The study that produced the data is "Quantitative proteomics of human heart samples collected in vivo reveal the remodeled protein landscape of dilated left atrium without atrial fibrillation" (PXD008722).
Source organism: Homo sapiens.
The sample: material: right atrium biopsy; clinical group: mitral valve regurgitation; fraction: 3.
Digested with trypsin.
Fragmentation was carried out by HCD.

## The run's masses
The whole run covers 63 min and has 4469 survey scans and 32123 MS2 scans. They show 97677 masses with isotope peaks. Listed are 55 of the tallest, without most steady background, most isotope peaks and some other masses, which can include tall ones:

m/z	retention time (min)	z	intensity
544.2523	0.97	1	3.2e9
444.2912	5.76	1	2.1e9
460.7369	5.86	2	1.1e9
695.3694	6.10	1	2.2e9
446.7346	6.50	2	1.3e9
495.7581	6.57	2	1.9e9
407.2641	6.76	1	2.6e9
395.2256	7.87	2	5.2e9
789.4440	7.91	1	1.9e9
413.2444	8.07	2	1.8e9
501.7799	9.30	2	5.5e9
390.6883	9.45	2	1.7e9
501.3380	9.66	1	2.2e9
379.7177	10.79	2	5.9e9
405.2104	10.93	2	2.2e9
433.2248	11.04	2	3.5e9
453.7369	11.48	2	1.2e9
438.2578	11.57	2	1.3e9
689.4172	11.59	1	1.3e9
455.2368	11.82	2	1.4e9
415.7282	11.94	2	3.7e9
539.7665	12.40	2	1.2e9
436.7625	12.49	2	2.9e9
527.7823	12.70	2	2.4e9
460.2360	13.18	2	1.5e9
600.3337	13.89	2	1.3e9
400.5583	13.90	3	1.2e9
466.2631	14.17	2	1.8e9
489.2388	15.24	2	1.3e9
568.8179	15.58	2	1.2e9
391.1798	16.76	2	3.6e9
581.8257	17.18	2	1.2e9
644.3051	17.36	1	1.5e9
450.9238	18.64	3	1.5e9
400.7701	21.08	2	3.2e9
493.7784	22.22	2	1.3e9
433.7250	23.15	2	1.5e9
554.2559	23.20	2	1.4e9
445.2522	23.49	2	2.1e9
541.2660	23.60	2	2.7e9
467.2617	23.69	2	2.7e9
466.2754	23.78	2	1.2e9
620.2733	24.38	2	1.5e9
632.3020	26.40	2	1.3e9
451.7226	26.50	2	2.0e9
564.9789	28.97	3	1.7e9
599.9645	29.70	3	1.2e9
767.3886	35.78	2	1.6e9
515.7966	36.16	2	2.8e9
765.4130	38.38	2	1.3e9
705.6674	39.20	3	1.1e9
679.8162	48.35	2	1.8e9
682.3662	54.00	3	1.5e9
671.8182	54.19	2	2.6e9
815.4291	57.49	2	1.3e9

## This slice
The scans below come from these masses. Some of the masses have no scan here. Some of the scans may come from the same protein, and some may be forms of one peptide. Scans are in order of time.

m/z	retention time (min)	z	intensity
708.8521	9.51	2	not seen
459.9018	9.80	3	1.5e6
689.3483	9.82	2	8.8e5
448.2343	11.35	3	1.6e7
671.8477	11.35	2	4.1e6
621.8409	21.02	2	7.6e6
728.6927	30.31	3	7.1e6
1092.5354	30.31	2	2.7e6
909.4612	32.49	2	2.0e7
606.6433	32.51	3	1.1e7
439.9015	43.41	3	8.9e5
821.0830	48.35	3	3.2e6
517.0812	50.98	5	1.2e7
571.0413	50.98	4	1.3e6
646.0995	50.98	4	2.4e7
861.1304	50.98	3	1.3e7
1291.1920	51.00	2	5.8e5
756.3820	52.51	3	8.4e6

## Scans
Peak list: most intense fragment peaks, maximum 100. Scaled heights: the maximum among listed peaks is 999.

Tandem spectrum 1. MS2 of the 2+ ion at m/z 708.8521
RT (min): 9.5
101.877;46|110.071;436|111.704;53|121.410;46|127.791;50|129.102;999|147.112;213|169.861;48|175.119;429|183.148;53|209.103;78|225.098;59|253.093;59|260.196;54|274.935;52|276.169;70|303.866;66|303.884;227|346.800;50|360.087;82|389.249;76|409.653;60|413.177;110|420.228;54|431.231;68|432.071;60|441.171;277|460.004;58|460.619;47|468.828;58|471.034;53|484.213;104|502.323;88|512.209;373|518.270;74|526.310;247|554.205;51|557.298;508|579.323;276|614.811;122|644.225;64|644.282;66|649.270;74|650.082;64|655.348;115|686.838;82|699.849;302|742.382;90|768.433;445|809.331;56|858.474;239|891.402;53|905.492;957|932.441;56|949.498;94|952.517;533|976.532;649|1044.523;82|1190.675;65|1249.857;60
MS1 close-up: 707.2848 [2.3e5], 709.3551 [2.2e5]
Interpreted peaks: y1 +R = 175.119 | y2 +T = 276.169 | y3 +I = 389.249 | y4 +H = 526.310 | y5 +E = 655.348 | y6 +L = 768.433 | y7 +H = 905.492 | y8 +A = 976.532 | y9(2+) +H = 557.298 | y10(2+) +D = 614.811 | b4 = 441.171 | b5 +A = 512.209 | b6 +H = 649.270 | b8 +LE = 891.402 | a4 = 413.177 | a5 = 484.213 | parent-H2O(2+) = 699.849 | internal-HA = 209.103 | internal-DH-CO = 225.098 | internal-DH = 253.093 | imm H = 110.071
Sequences that fit:
- TSDHAHLEHITR	high, 99%
Source protein: ATP-dependent 6-phosphofructokinase, muscle type (PFKM, P08237)

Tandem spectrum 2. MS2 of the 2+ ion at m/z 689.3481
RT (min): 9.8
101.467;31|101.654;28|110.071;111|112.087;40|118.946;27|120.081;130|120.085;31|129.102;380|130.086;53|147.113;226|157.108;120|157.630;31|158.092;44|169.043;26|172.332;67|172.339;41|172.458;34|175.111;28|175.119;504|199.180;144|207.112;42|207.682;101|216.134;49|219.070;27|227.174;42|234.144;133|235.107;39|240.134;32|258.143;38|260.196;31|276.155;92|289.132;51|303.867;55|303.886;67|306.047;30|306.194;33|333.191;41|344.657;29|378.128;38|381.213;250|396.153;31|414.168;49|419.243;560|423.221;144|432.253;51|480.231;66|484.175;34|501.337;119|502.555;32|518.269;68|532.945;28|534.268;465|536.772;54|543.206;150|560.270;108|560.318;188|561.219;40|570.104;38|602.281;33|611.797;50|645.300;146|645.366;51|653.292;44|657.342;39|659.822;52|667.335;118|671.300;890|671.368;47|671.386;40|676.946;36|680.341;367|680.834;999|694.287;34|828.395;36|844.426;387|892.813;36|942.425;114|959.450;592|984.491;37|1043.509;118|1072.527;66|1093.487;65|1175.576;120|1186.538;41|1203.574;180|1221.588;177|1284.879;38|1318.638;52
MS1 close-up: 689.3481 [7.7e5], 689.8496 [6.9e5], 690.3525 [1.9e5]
Interpreted peaks: y1 +R = 175.119 | y3 +LM = 419.243 | y4 +D = 534.268 | y10 = 1093.487 | y11 +K = 1221.588 | b8 = 844.426 | b9 +D = 959.450 | b9(2+) = 480.231 | b10 +L = 1072.527 | b10(2+) = 536.772 | b11 +M = 1203.574 | y1-H2O = 157.108 | y1-NH3 = 158.092 | y2-NH3 = 289.132 | y6-H2O(2+) = 344.657 | b9-NH3 = 942.425 | b11-NH3 = 1186.538 | a11 = 1175.576 | parent-H2O(2+) = 680.341 | parent-NH3(2+) = 680.834 | internal-KS = 216.134 | imm R-NH3 = 112.087
Sequences that fit:
- RKSTQAGDDLMR	high, 99%
Source protein: Growth arrest-specific protein 7 (GAS7, O60861)

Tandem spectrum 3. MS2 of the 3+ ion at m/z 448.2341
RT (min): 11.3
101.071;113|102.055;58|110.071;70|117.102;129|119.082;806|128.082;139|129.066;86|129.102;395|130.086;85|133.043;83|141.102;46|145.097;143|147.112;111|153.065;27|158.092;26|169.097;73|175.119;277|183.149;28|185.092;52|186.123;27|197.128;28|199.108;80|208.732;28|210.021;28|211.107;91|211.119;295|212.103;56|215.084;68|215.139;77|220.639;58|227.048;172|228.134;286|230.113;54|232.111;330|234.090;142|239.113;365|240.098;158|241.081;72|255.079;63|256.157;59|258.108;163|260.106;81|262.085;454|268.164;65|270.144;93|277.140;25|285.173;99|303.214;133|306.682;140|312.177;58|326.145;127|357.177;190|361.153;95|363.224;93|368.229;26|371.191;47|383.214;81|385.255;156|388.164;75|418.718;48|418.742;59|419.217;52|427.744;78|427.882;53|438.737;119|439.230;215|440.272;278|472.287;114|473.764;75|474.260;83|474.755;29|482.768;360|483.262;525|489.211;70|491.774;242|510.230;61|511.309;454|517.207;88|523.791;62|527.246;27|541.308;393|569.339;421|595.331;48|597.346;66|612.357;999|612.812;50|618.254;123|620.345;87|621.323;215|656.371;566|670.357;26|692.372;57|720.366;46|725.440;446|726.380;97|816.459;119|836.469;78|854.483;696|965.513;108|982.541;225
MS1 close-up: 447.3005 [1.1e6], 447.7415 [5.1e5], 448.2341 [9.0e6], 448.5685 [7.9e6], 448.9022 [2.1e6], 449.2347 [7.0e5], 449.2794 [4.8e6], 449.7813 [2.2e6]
Interpreted peaks: y1 +K = 147.112 | y2 +R = 303.214 | y3 +H = 440.272 | y3(2+) = 220.639 | y4 +A = 511.309 | y4(2+) = 256.157 | y5 +T = 612.357 | y5(2+) = 306.682 | y6 +I = 725.440 | y6(2+) = 363.224 | y7 +E = 854.483 | y7(2+) = 427.744 | y8 +Q = 982.541 | y8(2+) = 491.774 | y9(2+) +V = 541.308 | y10(2+) +C(cam) = 621.323 | b2 +TC(cam) = 262.085 | b3 +V = 361.153 | b4 +Q = 489.211 | b5 +E = 618.254 | y1-H2O = 129.102 | y1-NH3 = 130.086 | y5-NH3 = 595.331 | y7-H2O = 836.469 | y7-H2O(2+) = 418.742 | y8-NH3 = 965.513 | y8-H2O(2+) = 482.768 | y8-NH3(2+) = 483.262 | y10-NH3(2+) = 612.812 | a2 = 234.090 | internal-IT-H2O = 197.128 | internal-IT = 215.139 | internal-VQ = 228.134 | internal-QE-CO = 230.113 | internal-C(cam)V-CO = 232.111 | internal-QE-H2O = 240.098 | internal-QE = 258.108 | internal-C(cam)V = 260.106 | internal-VQE = 357.177 | internal-QEI = 371.191 | internal-C(cam)VQ = 388.164 | internal-C(cam)VQE = 517.207 | imm Q = 101.071 | imm E = 102.055 | imm H = 110.071 | imm C(cam) = 133.043
Sequences that fit:
- TC(cam)VQEITAHRK	high, 99%
Source protein: Striatin-3 (STRN3, Q13033) (or a close relative)

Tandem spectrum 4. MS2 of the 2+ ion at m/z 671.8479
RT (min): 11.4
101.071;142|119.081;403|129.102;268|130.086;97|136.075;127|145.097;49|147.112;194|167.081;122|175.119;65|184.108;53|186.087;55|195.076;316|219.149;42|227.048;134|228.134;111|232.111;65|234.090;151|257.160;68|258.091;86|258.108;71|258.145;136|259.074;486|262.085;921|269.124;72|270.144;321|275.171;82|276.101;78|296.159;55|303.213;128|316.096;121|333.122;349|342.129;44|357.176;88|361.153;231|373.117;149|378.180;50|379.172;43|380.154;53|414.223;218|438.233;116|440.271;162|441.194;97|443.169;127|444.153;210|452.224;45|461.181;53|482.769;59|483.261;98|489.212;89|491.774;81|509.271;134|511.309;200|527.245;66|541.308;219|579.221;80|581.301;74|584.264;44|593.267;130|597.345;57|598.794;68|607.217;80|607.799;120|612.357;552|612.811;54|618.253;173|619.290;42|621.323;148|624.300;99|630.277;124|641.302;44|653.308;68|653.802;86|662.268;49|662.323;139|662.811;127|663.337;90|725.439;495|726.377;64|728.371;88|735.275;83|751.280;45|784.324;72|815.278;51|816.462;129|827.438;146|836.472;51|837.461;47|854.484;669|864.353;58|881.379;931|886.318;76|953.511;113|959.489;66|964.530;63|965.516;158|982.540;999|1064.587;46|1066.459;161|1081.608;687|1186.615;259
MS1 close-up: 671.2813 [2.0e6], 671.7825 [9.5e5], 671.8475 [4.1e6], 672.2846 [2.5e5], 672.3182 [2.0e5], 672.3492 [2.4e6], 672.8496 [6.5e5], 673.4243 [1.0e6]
The same neutral mass as scan 3, in a different charge state and at about the same time. The peaks in common include scan 3's y4, y5, y6, y7, y8, y8(2+), y9(2+) and y10(2+).
Interpreted peaks: y1 +K = 147.112 | y2 +R = 303.213 | y3 +H = 440.271 | y4 +A = 511.309 | y5 +T = 612.357 | y6 +I = 725.439 | y7 +E = 854.484 | y8 +Q = 982.540 | y8(2+) = 491.774 | y9 +V = 1081.608 | y9(2+) = 541.308 | y10(2+) +C(cam) = 621.323 | b2 +TC(cam) = 262.085 | b3 +V = 361.153 | b4 +Q = 489.212 | b5 +E = 618.253 | b10(2+) = 598.794 | y1-H2O = 129.102 | y1-NH3 = 130.086 | y7-H2O = 836.472 | y7-NH3 = 837.461 | y8-H2O = 964.530 | y8-NH3 = 965.516 | y8-H2O(2+) = 482.769 | y8-NH3(2+) = 483.261 | y9-NH3 = 1064.587 | y10-NH3(2+) = 612.811 | a2 = 234.090 | parent-NH3(2+) = 663.337 | internal-VQ = 228.134 | internal-QE = 258.108 | internal-VQE = 357.176 | imm Q = 101.071
Sequences that fit:
- TC(cam)VQEITAHRK	high, 99%
Source protein: Striatin-3 (STRN3, Q13033) (or a close relative)

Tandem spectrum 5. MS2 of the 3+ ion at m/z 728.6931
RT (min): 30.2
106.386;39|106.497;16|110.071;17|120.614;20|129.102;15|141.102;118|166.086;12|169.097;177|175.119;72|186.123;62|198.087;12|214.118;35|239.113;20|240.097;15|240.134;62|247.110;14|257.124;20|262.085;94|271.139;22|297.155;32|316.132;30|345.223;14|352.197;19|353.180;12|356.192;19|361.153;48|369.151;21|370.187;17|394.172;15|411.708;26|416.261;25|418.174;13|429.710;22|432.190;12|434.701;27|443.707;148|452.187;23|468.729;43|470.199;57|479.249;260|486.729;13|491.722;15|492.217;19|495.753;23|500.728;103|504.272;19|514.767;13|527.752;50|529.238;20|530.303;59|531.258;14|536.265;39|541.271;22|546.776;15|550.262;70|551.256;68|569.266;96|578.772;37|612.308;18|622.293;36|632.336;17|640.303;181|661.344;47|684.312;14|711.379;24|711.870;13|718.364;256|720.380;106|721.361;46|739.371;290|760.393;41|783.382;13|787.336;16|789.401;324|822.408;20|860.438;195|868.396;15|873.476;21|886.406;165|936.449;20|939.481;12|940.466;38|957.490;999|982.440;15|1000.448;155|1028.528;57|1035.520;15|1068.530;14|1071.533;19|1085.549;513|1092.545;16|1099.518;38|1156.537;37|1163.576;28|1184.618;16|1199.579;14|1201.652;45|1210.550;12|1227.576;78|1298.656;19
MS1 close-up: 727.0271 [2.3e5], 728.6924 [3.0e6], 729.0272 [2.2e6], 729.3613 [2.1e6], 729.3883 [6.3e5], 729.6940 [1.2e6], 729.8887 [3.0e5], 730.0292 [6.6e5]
Interpreted peaks: y1 +R = 175.119 | y3 +AV = 345.223 | y4 +A = 416.261 | y5 +N = 530.303 | y6 +M = 661.344 | y7 +G = 718.364 | y8 +A = 789.401 | y9 +A = 860.438 | y10 +P = 957.490 | y10(2+) = 479.249 | y11 +A = 1028.528 | y11(2+) = 514.767 | y12 +G = 1085.549 | y13 +V = 1184.618 | y14 +N = 1298.656 | b4 = 369.151 | b5 +T = 470.199 | b6 +V = 569.266 | b7 +A = 640.303 | b8 +V = 739.371 | b8(2+) = 370.187 | b9 +M(ox) = 886.406 | b9(2+) = 443.707 | b10 +N = 1000.448 | b10(2+) = 500.728 | b11 +V = 1099.518 | b11(2+) = 550.262 | b12 +G = 1156.537 | b12(2+) = 578.772 | b13 +A = 1227.576 | y10-NH3 = 940.466 | y12-NH3 = 1068.530 | b5-H2O = 452.187 | b6-H2O = 551.256 | b7-H2O = 622.293 | b8-H2O = 721.361 | b9-CH4SO = 822.408 | b9-H2O = 868.396 | b9-H2O(2+) = 434.701 | b10-CH4SO = 936.449 | b10-H2O = 982.440 | b10-H2O(2+) = 491.722 | b10-NH3(2+) = 492.217 | b11-CH4SO = 1035.520 | b12-CH4SO = 1092.545 | b13-CH4SO = 1163.576 | b13-NH3 = 1210.550 | a6 = 541.271 | a7 = 612.308 | a8 = 711.379 | a13 = 1199.579 | internal-AP-CO = 141.102 | internal-AP = 169.097 | internal-NV-CO = 186.123 | internal-NV = 214.118 | internal-HT = 239.113 | internal-APA = 240.134 | internal-VM(ox) = 247.110 | internal-M(ox)N = 262.085 | internal-NVG = 271.139 | internal-GAPA = 297.155 | internal-NAAV = 356.192 | internal-VM(ox)N = 361.153 | internal-M(ox)NVG = 418.174 | internal-AVM(ox)N = 432.190 | imm H = 110.071
Sequences that fit:
- SGSHTVAVM(ox)NVGAPAAGMNAAVR	high, 99%
Source protein: ATP-dependent 6-phosphofructokinase, muscle type (PFKM, P08237)
Probably co-isolated: QQIQSIQQSIER/2 at m/z 729.39, with b2 = 257.124 | y5 = 632.336 | y6 = 760.393 | y7 = 873.476 | y10 = 1201.652

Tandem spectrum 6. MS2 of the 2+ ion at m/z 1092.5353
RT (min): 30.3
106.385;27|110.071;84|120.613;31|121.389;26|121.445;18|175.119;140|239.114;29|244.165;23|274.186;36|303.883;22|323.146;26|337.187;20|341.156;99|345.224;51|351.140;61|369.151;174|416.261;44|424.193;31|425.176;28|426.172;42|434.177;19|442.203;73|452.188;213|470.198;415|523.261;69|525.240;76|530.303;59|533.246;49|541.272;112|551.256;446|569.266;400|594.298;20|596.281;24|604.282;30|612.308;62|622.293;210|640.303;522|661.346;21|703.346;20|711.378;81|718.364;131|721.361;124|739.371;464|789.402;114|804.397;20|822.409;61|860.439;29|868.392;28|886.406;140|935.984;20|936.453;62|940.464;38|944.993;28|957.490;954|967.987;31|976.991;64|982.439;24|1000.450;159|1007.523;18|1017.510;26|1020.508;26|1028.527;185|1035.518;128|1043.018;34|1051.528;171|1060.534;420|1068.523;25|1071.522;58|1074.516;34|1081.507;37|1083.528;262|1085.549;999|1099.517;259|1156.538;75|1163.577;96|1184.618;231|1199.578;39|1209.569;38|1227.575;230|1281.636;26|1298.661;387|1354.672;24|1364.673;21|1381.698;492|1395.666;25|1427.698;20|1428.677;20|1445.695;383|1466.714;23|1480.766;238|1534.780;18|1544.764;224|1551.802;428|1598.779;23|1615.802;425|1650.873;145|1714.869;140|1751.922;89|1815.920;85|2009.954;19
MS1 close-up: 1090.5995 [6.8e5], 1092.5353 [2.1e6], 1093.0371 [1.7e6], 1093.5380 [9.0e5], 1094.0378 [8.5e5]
Same neutral mass as scan 5, in a different charge state and at about the same time. Recurring here: scan 5's y7, y8, y9, y10, y11, y12, y13 and y14.
Interpreted peaks: y1 +R = 175.119 | y2 +V = 274.186 | y3 +A = 345.224 | y4 +A = 416.261 | y5 +N = 530.303 | y6 +M = 661.346 | y7 +G = 718.364 | y8 +A = 789.402 | y9 +A = 860.439 | y10 +P = 957.490 | y11 +A = 1028.527 | y12 +G = 1085.549 | y13 +V = 1184.618 | y14 +N = 1298.661 | y15 +M(ox) = 1445.695 | y16 +V = 1544.764 | y17 +A = 1615.802 | y18 +V = 1714.869 | y19 +T = 1815.920 | y20(2+) +H = 976.991 | y21(2+) +S = 1020.508 | b4 = 369.151 | b5 +T = 470.198 | b6 +V = 569.266 | b7 +A = 640.303 | b8 +V = 739.371 | b9 +M(ox) = 886.406 | b10 +N = 1000.450 | b11 +V = 1099.517 | b12 +G = 1156.538 | b13 +A = 1227.575 | b15 +PA = 1395.666 | b16 +A = 1466.714 | b22 = 2009.954 | y10-NH3 = 940.464 | y12-NH3 = 1068.523 | y14-NH3 = 1281.636 | y15-CH4SO = 1381.698 | y15-NH3 = 1428.677 | y16-CH4SO = 1480.766 | y17-CH4SO = 1551.802 | y17-NH3 = 1598.779 | y18-CH4SO = 1650.873 | y19-CH4SO = 1751.922 | y20-CH4SO(2+) = 944.993 | y20-H2O(2+) = 967.987 | b4-H2O = 351.140 | b5-H2O = 452.188 | b6-H2O = 551.256 | b7-H2O = 622.293 | b8-H2O = 721.361 | b9-CH4SO = 822.409 | b9-H2O = 868.392 | b10-CH4SO = 936.453 | b10-H2O = 982.439 | b11-CH4SO = 1035.518 | b11-H2O = 1081.507 | b13-CH4SO = 1163.577 | b13-H2O = 1209.569 | a4 = 341.156 | a5 = 442.203 | a6 = 541.272 | a7 = 612.308 | a8 = 711.378 | a11 = 1071.522 | a13 = 1199.578 | parent-CH4SO(2+) = 1060.534 | parent-H2O(2+) = 1083.528 | internal-HT = 239.114 | imm H = 110.071
Sequences that fit:
- SGSHTVAVM(ox)NVGAPAAGMNAAVR	high, 99%
Source protein: ATP-dependent 6-phosphofructokinase, muscle type (PFKM, P08237)

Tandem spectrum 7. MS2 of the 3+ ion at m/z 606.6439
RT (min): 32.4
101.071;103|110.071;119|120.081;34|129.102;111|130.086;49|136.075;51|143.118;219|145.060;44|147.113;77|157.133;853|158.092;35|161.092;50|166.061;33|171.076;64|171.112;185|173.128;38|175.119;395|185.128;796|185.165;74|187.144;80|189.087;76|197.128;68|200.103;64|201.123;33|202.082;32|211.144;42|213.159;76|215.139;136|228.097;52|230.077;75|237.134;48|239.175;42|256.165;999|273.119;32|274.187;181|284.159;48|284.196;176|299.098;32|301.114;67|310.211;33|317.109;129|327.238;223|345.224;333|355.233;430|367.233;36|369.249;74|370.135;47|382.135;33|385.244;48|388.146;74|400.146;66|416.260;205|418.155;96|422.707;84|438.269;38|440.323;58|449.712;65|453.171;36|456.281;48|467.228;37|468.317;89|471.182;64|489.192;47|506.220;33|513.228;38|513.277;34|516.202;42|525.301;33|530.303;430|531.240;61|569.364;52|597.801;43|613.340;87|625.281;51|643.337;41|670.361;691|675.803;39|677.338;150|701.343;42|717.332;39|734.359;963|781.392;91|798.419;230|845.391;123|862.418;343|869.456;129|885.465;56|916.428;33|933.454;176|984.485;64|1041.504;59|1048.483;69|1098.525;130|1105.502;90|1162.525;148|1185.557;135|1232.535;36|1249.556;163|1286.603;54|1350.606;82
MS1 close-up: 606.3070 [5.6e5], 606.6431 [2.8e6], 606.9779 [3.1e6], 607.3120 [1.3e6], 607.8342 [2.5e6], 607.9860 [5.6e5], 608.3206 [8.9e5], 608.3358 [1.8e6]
Interpreted peaks: y1 +R = 175.119 | y2 +V = 274.187 | y3 +A = 345.224 | y4 +A = 416.260 | y5 +N = 530.303 | y6 +M(ox) = 677.338 | y7 +G = 734.359 | y8 +Q = 862.418 | y9 +A = 933.454 | y9(2+) = 467.228 | y10 +D = 1048.483 | y11 +G = 1105.502 | y12 +G = 1162.525 | y13 +S = 1249.556 | y13(2+) = 625.281 | y14 +T = 1350.606 | y14(2+) = 675.803 | b2 +AI = 185.128 | b3 +A = 256.165 | b4 +V = 355.233 | b5 +L = 468.317 | b6 +T = 569.364 | b10 = 885.465 | y1-NH3 = 158.092 | y5-NH3 = 513.277 | y6-CH4SO = 613.340 | y7-CH4SO = 670.361 | y7-NH3 = 717.332 | y8-CH4SO = 798.419 | y8-NH3 = 845.391 | y9-CH4SO = 869.456 | y9-NH3 = 916.428 | y10-CH4SO = 984.485 | y11-CH4SO = 1041.504 | y12-CH4SO = 1098.525 | y13-CH4SO = 1185.557 | y13-NH3 = 1232.535 | y14-CH4SO = 1286.603 | a2 = 157.133 | a4 = 327.238 | a5 = 440.323 | internal-AV-CO = 143.118 | internal-SG = 145.060 | internal-TS-CO = 161.092 | internal-TS-H2O = 171.076 | internal-AV = 171.112 | internal-VL-CO = 185.165 | internal-LT-CO = 187.144 | internal-TS = 189.087 | internal-LT-H2O = 197.128 | internal-AQ = 200.103 | internal-SGG = 202.082 | internal-VL = 213.159 | internal-LT = 215.139 | internal-GGD = 230.077 | internal-IAV = 284.196 | internal-GGDA = 301.114 | internal-SGGD = 317.109 | internal-AVLT = 385.244 | imm Q = 101.071
Sequences that fit:
- AIAVLTSGGDAQGM(ox)NAAVR	high, 99%
Source protein: ATP-dependent 6-phosphofructokinase, muscle type (PFKM, P08237)

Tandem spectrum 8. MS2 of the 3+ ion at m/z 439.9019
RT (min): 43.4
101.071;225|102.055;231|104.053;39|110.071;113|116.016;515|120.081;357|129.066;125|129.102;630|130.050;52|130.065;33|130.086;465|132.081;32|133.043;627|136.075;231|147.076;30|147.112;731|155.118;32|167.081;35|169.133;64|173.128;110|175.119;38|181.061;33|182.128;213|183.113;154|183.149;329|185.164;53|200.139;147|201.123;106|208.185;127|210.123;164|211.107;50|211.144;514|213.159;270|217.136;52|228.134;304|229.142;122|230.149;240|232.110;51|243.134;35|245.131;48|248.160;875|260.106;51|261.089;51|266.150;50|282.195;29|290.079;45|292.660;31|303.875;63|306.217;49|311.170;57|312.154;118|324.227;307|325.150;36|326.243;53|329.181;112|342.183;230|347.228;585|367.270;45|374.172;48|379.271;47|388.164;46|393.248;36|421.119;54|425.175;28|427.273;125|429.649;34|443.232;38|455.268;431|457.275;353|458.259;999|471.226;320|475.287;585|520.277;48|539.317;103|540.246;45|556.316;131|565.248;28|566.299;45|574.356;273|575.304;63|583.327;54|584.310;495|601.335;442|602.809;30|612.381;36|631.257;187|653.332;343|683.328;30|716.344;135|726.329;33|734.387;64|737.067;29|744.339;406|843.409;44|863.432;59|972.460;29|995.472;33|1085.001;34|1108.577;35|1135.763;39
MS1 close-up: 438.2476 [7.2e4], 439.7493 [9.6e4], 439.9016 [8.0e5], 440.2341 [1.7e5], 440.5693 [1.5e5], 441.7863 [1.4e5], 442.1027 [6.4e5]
Interpreted peaks: y1 +K = 147.112 | y2 +T = 248.160 | y3 +V = 347.228 | y4 +Q = 475.287 | y5 +V = 574.356 | y6 +C(cam) = 734.387 | y7 +E = 863.432 | y10(2+) +PLM = 602.809 | b2 +LP = 211.144 | b3 +L = 324.227 | b4 +M = 455.268 | b5 +E = 584.310 | b6 +C(cam) = 744.339 | b7 +V = 843.409 | y1-H2O = 129.102 | y1-NH3 = 130.086 | y2-H2O = 230.149 | y4-H2O = 457.275 | y4-NH3 = 458.259 | y4-H2O(2+) = 229.142 | b3-H2O = 306.217 | b5-H2O = 566.299 | b6-H2O = 726.329 | a2 = 183.149 | a4 = 427.273 | a5 = 556.316 | a6 = 716.344 | internal-VT-CO = 173.128 | internal-VT-H2O = 183.113 | internal-VQ-CO = 200.139 | internal-VT = 201.123 | internal-LM-CO = 217.136 | internal-VQ = 228.134 | internal-C(cam)V-CO = 232.110 | internal-LM = 245.131 | internal-C(cam)V = 260.106 | internal-ME = 261.089 | internal-EC(cam) = 290.079 | internal-QVT-H2O = 311.170 | internal-QVT = 329.181 | internal-PLM = 342.183 | internal-LME = 374.172 | internal-C(cam)VQ = 388.164 | internal-MEC(cam) = 421.119 | internal-PLME = 471.226 | internal-PLMEC(cam) = 631.257 | imm Q = 101.071 | imm E = 102.055 | imm M = 104.053 | imm C(cam) = 133.043
Sequences that fit:
- LPLMEC(cam)VQVTK	high, 99%
Source protein: ATP-dependent 6-phosphofructokinase, muscle type (PFKM, P08237)

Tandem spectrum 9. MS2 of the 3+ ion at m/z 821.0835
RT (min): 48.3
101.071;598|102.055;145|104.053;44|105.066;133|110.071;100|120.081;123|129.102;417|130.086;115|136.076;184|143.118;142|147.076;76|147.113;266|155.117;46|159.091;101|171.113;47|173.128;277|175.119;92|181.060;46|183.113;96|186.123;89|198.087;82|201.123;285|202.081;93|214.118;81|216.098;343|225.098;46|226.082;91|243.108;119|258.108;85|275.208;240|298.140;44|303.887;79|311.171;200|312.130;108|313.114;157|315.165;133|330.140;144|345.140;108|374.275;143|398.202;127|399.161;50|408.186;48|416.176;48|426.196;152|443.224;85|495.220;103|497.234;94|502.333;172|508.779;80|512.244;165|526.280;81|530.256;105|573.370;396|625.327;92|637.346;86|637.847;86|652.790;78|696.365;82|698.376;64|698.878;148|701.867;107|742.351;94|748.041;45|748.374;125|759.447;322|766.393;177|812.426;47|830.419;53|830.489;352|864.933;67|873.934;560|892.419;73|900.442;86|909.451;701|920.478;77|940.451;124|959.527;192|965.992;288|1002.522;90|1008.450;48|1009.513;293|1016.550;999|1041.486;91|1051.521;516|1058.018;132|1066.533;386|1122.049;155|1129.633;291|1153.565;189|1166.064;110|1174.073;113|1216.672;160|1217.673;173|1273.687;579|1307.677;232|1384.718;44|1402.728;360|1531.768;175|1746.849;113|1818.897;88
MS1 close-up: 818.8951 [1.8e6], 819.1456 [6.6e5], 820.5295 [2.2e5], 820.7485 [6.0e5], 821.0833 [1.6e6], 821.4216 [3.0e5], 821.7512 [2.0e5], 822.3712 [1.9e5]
Interpreted peaks: y1 +K = 147.113 | y2 +K = 275.208 | y3 +V = 374.275 | y4 +Q = 502.333 | y5 +A = 573.370 | y6 +W = 759.447 | y7 +A = 830.489 | y8 +E = 959.527 | y9 +G = 1016.550 | y9(2+) = 508.779 | y10 +L = 1129.633 | y11 +S = 1216.672 | y12 +G = 1273.687 | y12(2+) = 637.346 | y13 +E = 1402.728 | y13(2+) = 701.867 | y14 +E = 1531.768 | y14(2+) = 766.393 | y15(2+) +Q = 830.419 | y16 +S = 1746.849 | y16(2+) = 873.934 | y17(2+) +A = 909.451 | y18(2+) +L = 965.992 | y19(2+) +S = 1009.513 | y20(2+) +N = 1066.533 | y22(2+) +SQ = 1174.073 | b2 +LS = 201.123 | b4 +QN = 443.224 | b5 +S = 530.256 | y1-H2O = 129.102 | y1-NH3 = 130.086 | y13-H2O = 1384.718 | y16-H2O(2+) = 864.933 | y17-H2O(2+) = 900.442 | y20-NH3(2+) = 1058.018 | y21-NH3(2+) = 1122.049 | b2-H2O = 183.113 | b3-H2O = 311.171 | b4-NH3 = 426.196 | b5-H2O = 512.244 | b6-H2O = 625.327 | b7-H2O = 696.365 | b10-NH3 = 1041.486 | a2 = 173.128 | internal-LG-CO = 143.118 | internal-LG = 171.113 | internal-SQ-H2O = 198.087 | internal-NS = 202.081 | internal-SQ = 216.098 | internal-QN = 243.108 | internal-QE = 258.108 | internal-SQN-H2O = 312.130 | internal-NSL = 315.165 | internal-SQN = 330.140 | internal-SQE = 345.140 | internal-ASQE = 416.176 | imm Q = 101.071 | imm E = 102.055 | imm W = 159.091 | y12(2+)+i = 637.847 | y11+i = 1217.673
Sequences that fit:
- LSQNSLASQEEGSLGEAWAQVKK via the M+1 peak	high, 99%
Source protein: Growth arrest-specific protein 7 (GAS7, O60861)

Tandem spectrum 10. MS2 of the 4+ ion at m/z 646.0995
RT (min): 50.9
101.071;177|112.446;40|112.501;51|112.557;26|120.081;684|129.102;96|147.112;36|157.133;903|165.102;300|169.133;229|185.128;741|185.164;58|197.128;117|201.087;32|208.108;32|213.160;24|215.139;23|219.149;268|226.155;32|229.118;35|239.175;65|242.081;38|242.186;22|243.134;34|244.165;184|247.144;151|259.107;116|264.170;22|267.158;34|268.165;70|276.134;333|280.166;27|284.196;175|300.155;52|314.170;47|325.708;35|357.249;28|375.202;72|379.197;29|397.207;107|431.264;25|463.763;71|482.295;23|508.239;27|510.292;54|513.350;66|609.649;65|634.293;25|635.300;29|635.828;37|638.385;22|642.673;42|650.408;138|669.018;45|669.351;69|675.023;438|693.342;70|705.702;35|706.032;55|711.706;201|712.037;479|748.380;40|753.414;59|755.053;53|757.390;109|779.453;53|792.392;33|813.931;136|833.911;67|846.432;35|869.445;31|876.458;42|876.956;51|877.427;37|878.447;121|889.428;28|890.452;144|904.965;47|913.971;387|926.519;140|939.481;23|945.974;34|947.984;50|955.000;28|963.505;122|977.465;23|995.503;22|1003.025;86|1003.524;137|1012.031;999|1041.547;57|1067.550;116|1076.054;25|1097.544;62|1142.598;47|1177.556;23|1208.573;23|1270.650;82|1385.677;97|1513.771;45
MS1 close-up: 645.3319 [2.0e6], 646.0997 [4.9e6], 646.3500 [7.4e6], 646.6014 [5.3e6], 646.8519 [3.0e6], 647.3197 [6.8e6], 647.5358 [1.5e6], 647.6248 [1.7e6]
Interpreted peaks: y1 +K = 147.112 | y2 +P = 244.165 | y3 +I = 357.249 | y4 +R = 513.350 | y5 +H = 650.408 | y5(2+) = 325.708 | y6 +E = 779.453 | y7 +F = 926.519 | y7(2+) = 463.763 | y8 +D = 1041.547 | y9 +T = 1142.598 | y10 +Q = 1270.650 | y10(2+) = 635.828 | y11 +D = 1385.677 | y11(2+) = 693.342 | y12 +K = 1513.771 | y12(2+) = 757.390 | y13(2+) +L = 813.931 | y14(2+) +E = 878.447 | y15(2+) +A = 913.971 | y15(3+) = 609.649 | y16(2+) +V = 963.505 | y16(3+) = 642.673 | y17(2+) +P = 1012.031 | y17(3+) = 675.023 | y18(2+) +Q = 1076.054 | b2 +AL = 185.128 | b3 +V = 284.196 | b4 +F = 431.264 | y1-H2O = 129.102 | y2-H2O = 226.155 | y12-H2O(2+) = 748.380 | y14-H2O(2+) = 869.445 | y15-H2O(2+) = 904.965 | y16-NH3(2+) = 955.000 | y17-H2O(2+) = 1003.025 | y17-NH3(2+) = 1003.524 | y18-NH3(2+) = 1067.550 | a2 = 157.133 | internal-PV-CO = 169.133 | internal-LV-CO = 185.164 | internal-PV = 197.128 | internal-AE = 201.087 | internal-LV = 213.160 | internal-EL-CO = 215.139 | internal-VF-CO = 219.149 | internal-LK = 242.186 | internal-EL = 243.134 | internal-VF = 247.144 | internal-PVA = 268.165 | internal-FQ = 276.134 | internal-VAE = 300.155 | internal-AEL = 314.170 | internal-VFQ = 375.202 | internal-PVAE = 397.207 | internal-PVAEL = 510.292 | internal-PVAELK = 638.385 | imm Q = 101.071 | imm F = 120.081
Sequences that fit:
- ALVFQPVAELKDQTDFEHRIPK	high, 99%
Source protein: ATP-dependent 6-phosphofructokinase, muscle type (PFKM, P08237)

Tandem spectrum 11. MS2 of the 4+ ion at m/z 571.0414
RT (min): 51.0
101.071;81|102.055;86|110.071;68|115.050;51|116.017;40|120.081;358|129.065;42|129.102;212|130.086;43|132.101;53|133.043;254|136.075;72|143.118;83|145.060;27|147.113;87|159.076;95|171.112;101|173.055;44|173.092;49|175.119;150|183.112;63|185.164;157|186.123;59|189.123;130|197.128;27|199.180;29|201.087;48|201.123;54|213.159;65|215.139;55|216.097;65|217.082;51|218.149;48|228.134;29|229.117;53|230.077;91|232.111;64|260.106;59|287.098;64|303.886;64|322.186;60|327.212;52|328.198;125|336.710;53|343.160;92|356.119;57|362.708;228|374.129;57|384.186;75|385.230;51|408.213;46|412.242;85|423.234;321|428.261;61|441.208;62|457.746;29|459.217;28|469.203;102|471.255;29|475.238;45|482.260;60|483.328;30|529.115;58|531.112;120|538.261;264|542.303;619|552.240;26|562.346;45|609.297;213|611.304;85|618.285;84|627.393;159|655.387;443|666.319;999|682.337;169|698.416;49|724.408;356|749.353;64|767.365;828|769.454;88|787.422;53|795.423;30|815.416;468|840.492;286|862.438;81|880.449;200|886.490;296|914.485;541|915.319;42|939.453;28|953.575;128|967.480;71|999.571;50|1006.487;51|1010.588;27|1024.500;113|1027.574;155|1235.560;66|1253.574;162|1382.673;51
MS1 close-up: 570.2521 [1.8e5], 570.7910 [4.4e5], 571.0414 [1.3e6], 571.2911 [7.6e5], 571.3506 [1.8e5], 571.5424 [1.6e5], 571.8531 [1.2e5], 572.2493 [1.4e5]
Interpreted peaks: y1 +R = 175.119 | y2 +F = 322.186 | y3 +T = 423.234 | y4 +D = 538.261 | y5 +A = 609.297 | y6 +G = 666.319 | y7 +T = 767.365 | y7(2+) = 384.186 | y8 +L = 880.449 | y9 +S = 967.480 | y10 +G = 1024.500 | y13 +GGD = 1253.574 | b3 +RGI = 327.212 | b4 +T = 428.261 | b5 +N = 542.303 | b6 +L = 655.387 | b6(2+) = 328.198 | b7 +C(cam) = 815.416 | b7(2+) = 408.213 | b8 +V = 914.485 | b8(2+) = 457.746 | b9 +I = 1027.574 | y7-H2O = 749.353 | y8-H2O = 862.438 | y9-H2O(2+) = 475.238 | y10-H2O = 1006.487 | y13-H2O = 1235.560 | y13-H2O(2+) = 618.285 | b14-H2O = 1382.673 | a6 = 627.393 | a7 = 787.422 | a8 = 886.490 | a9 = 999.571 | internal-GA-CO = 101.071 | internal-GG = 115.050 | internal-GA = 129.065 | internal-GI-CO = 143.118 | internal-GS = 145.060 | internal-TG = 159.076 | internal-GI = 171.112 | internal-GD = 173.055 | internal-SL-H2O = 183.112 | internal-VI-CO = 185.164 | internal-IT-H2O = 197.128 | internal-SL = 201.123 | internal-VI = 213.159 | internal-IT = 215.139 | internal-TN = 216.097 | internal-DT = 217.082 | internal-NL = 228.134 | internal-GGD = 230.077 | internal-C(cam)V-CO = 232.111 | internal-C(cam)V = 260.106 | internal-GGDG = 287.098 | internal-IGGD = 343.160 | imm F = 120.081 | imm C(cam) = 133.043
Sequences that fit:
- RGITNLC(cam)VIGGDGSLTGADTFR via the M+1 peak	high, 99%
Source protein: ATP-dependent 6-phosphofructokinase, muscle type (PFKM, P08237)

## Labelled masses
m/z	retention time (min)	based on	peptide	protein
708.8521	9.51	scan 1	TSDHAHLEHITR	PFKM
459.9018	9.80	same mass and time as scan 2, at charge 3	RKSTQAGDDLMR	GAS7
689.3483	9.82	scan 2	RKSTQAGDDLMR	GAS7
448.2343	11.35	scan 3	TC(cam)VQEITAHRK	STRN3 (or a close relative)
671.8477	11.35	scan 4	TC(cam)VQEITAHRK	STRN3 (or a close relative)
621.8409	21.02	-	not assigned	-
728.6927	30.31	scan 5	SGSHTVAVM(ox)NVGAPAAGMNAAVR	PFKM
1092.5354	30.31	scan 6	SGSHTVAVM(ox)NVGAPAAGMNAAVR	PFKM
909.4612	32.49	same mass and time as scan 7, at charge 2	AIAVLTSGGDAQGM(ox)NAAVR	PFKM
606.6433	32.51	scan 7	AIAVLTSGGDAQGM(ox)NAAVR	PFKM
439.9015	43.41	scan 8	LPLMEC(cam)VQVTK	PFKM
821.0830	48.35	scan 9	LSQNSLASQEEGSLGEAWAQVKK via the M+1 peak	GAS7
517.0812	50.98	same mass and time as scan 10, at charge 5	ALVFQPVAELKDQTDFEHRIPK	PFKM
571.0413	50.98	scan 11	RGITNLC(cam)VIGGDGSLTGADTFR via the M+1 peak	PFKM
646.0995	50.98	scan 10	ALVFQPVAELKDQTDFEHRIPK	PFKM
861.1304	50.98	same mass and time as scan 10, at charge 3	ALVFQPVAELKDQTDFEHRIPK	PFKM
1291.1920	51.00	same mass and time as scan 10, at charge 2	ALVFQPVAELKDQTDFEHRIPK	PFKM
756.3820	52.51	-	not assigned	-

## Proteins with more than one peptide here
- Scans 1, 5, 6, 7, 8, 10 and 11: 6 peptides of ATP-dependent 6-phosphofructokinase, muscle type (PFKM, P08237). These scans cover residues 17-35, 108-129, 346-356, 398-420, 717-738 and 761-772 of its 780 residues.
- Scans 2 and 9: 2 peptides of Growth arrest-specific protein 7 (GAS7, O60861). These scans cover residues 258-280 and 374-385 of its 476 residues.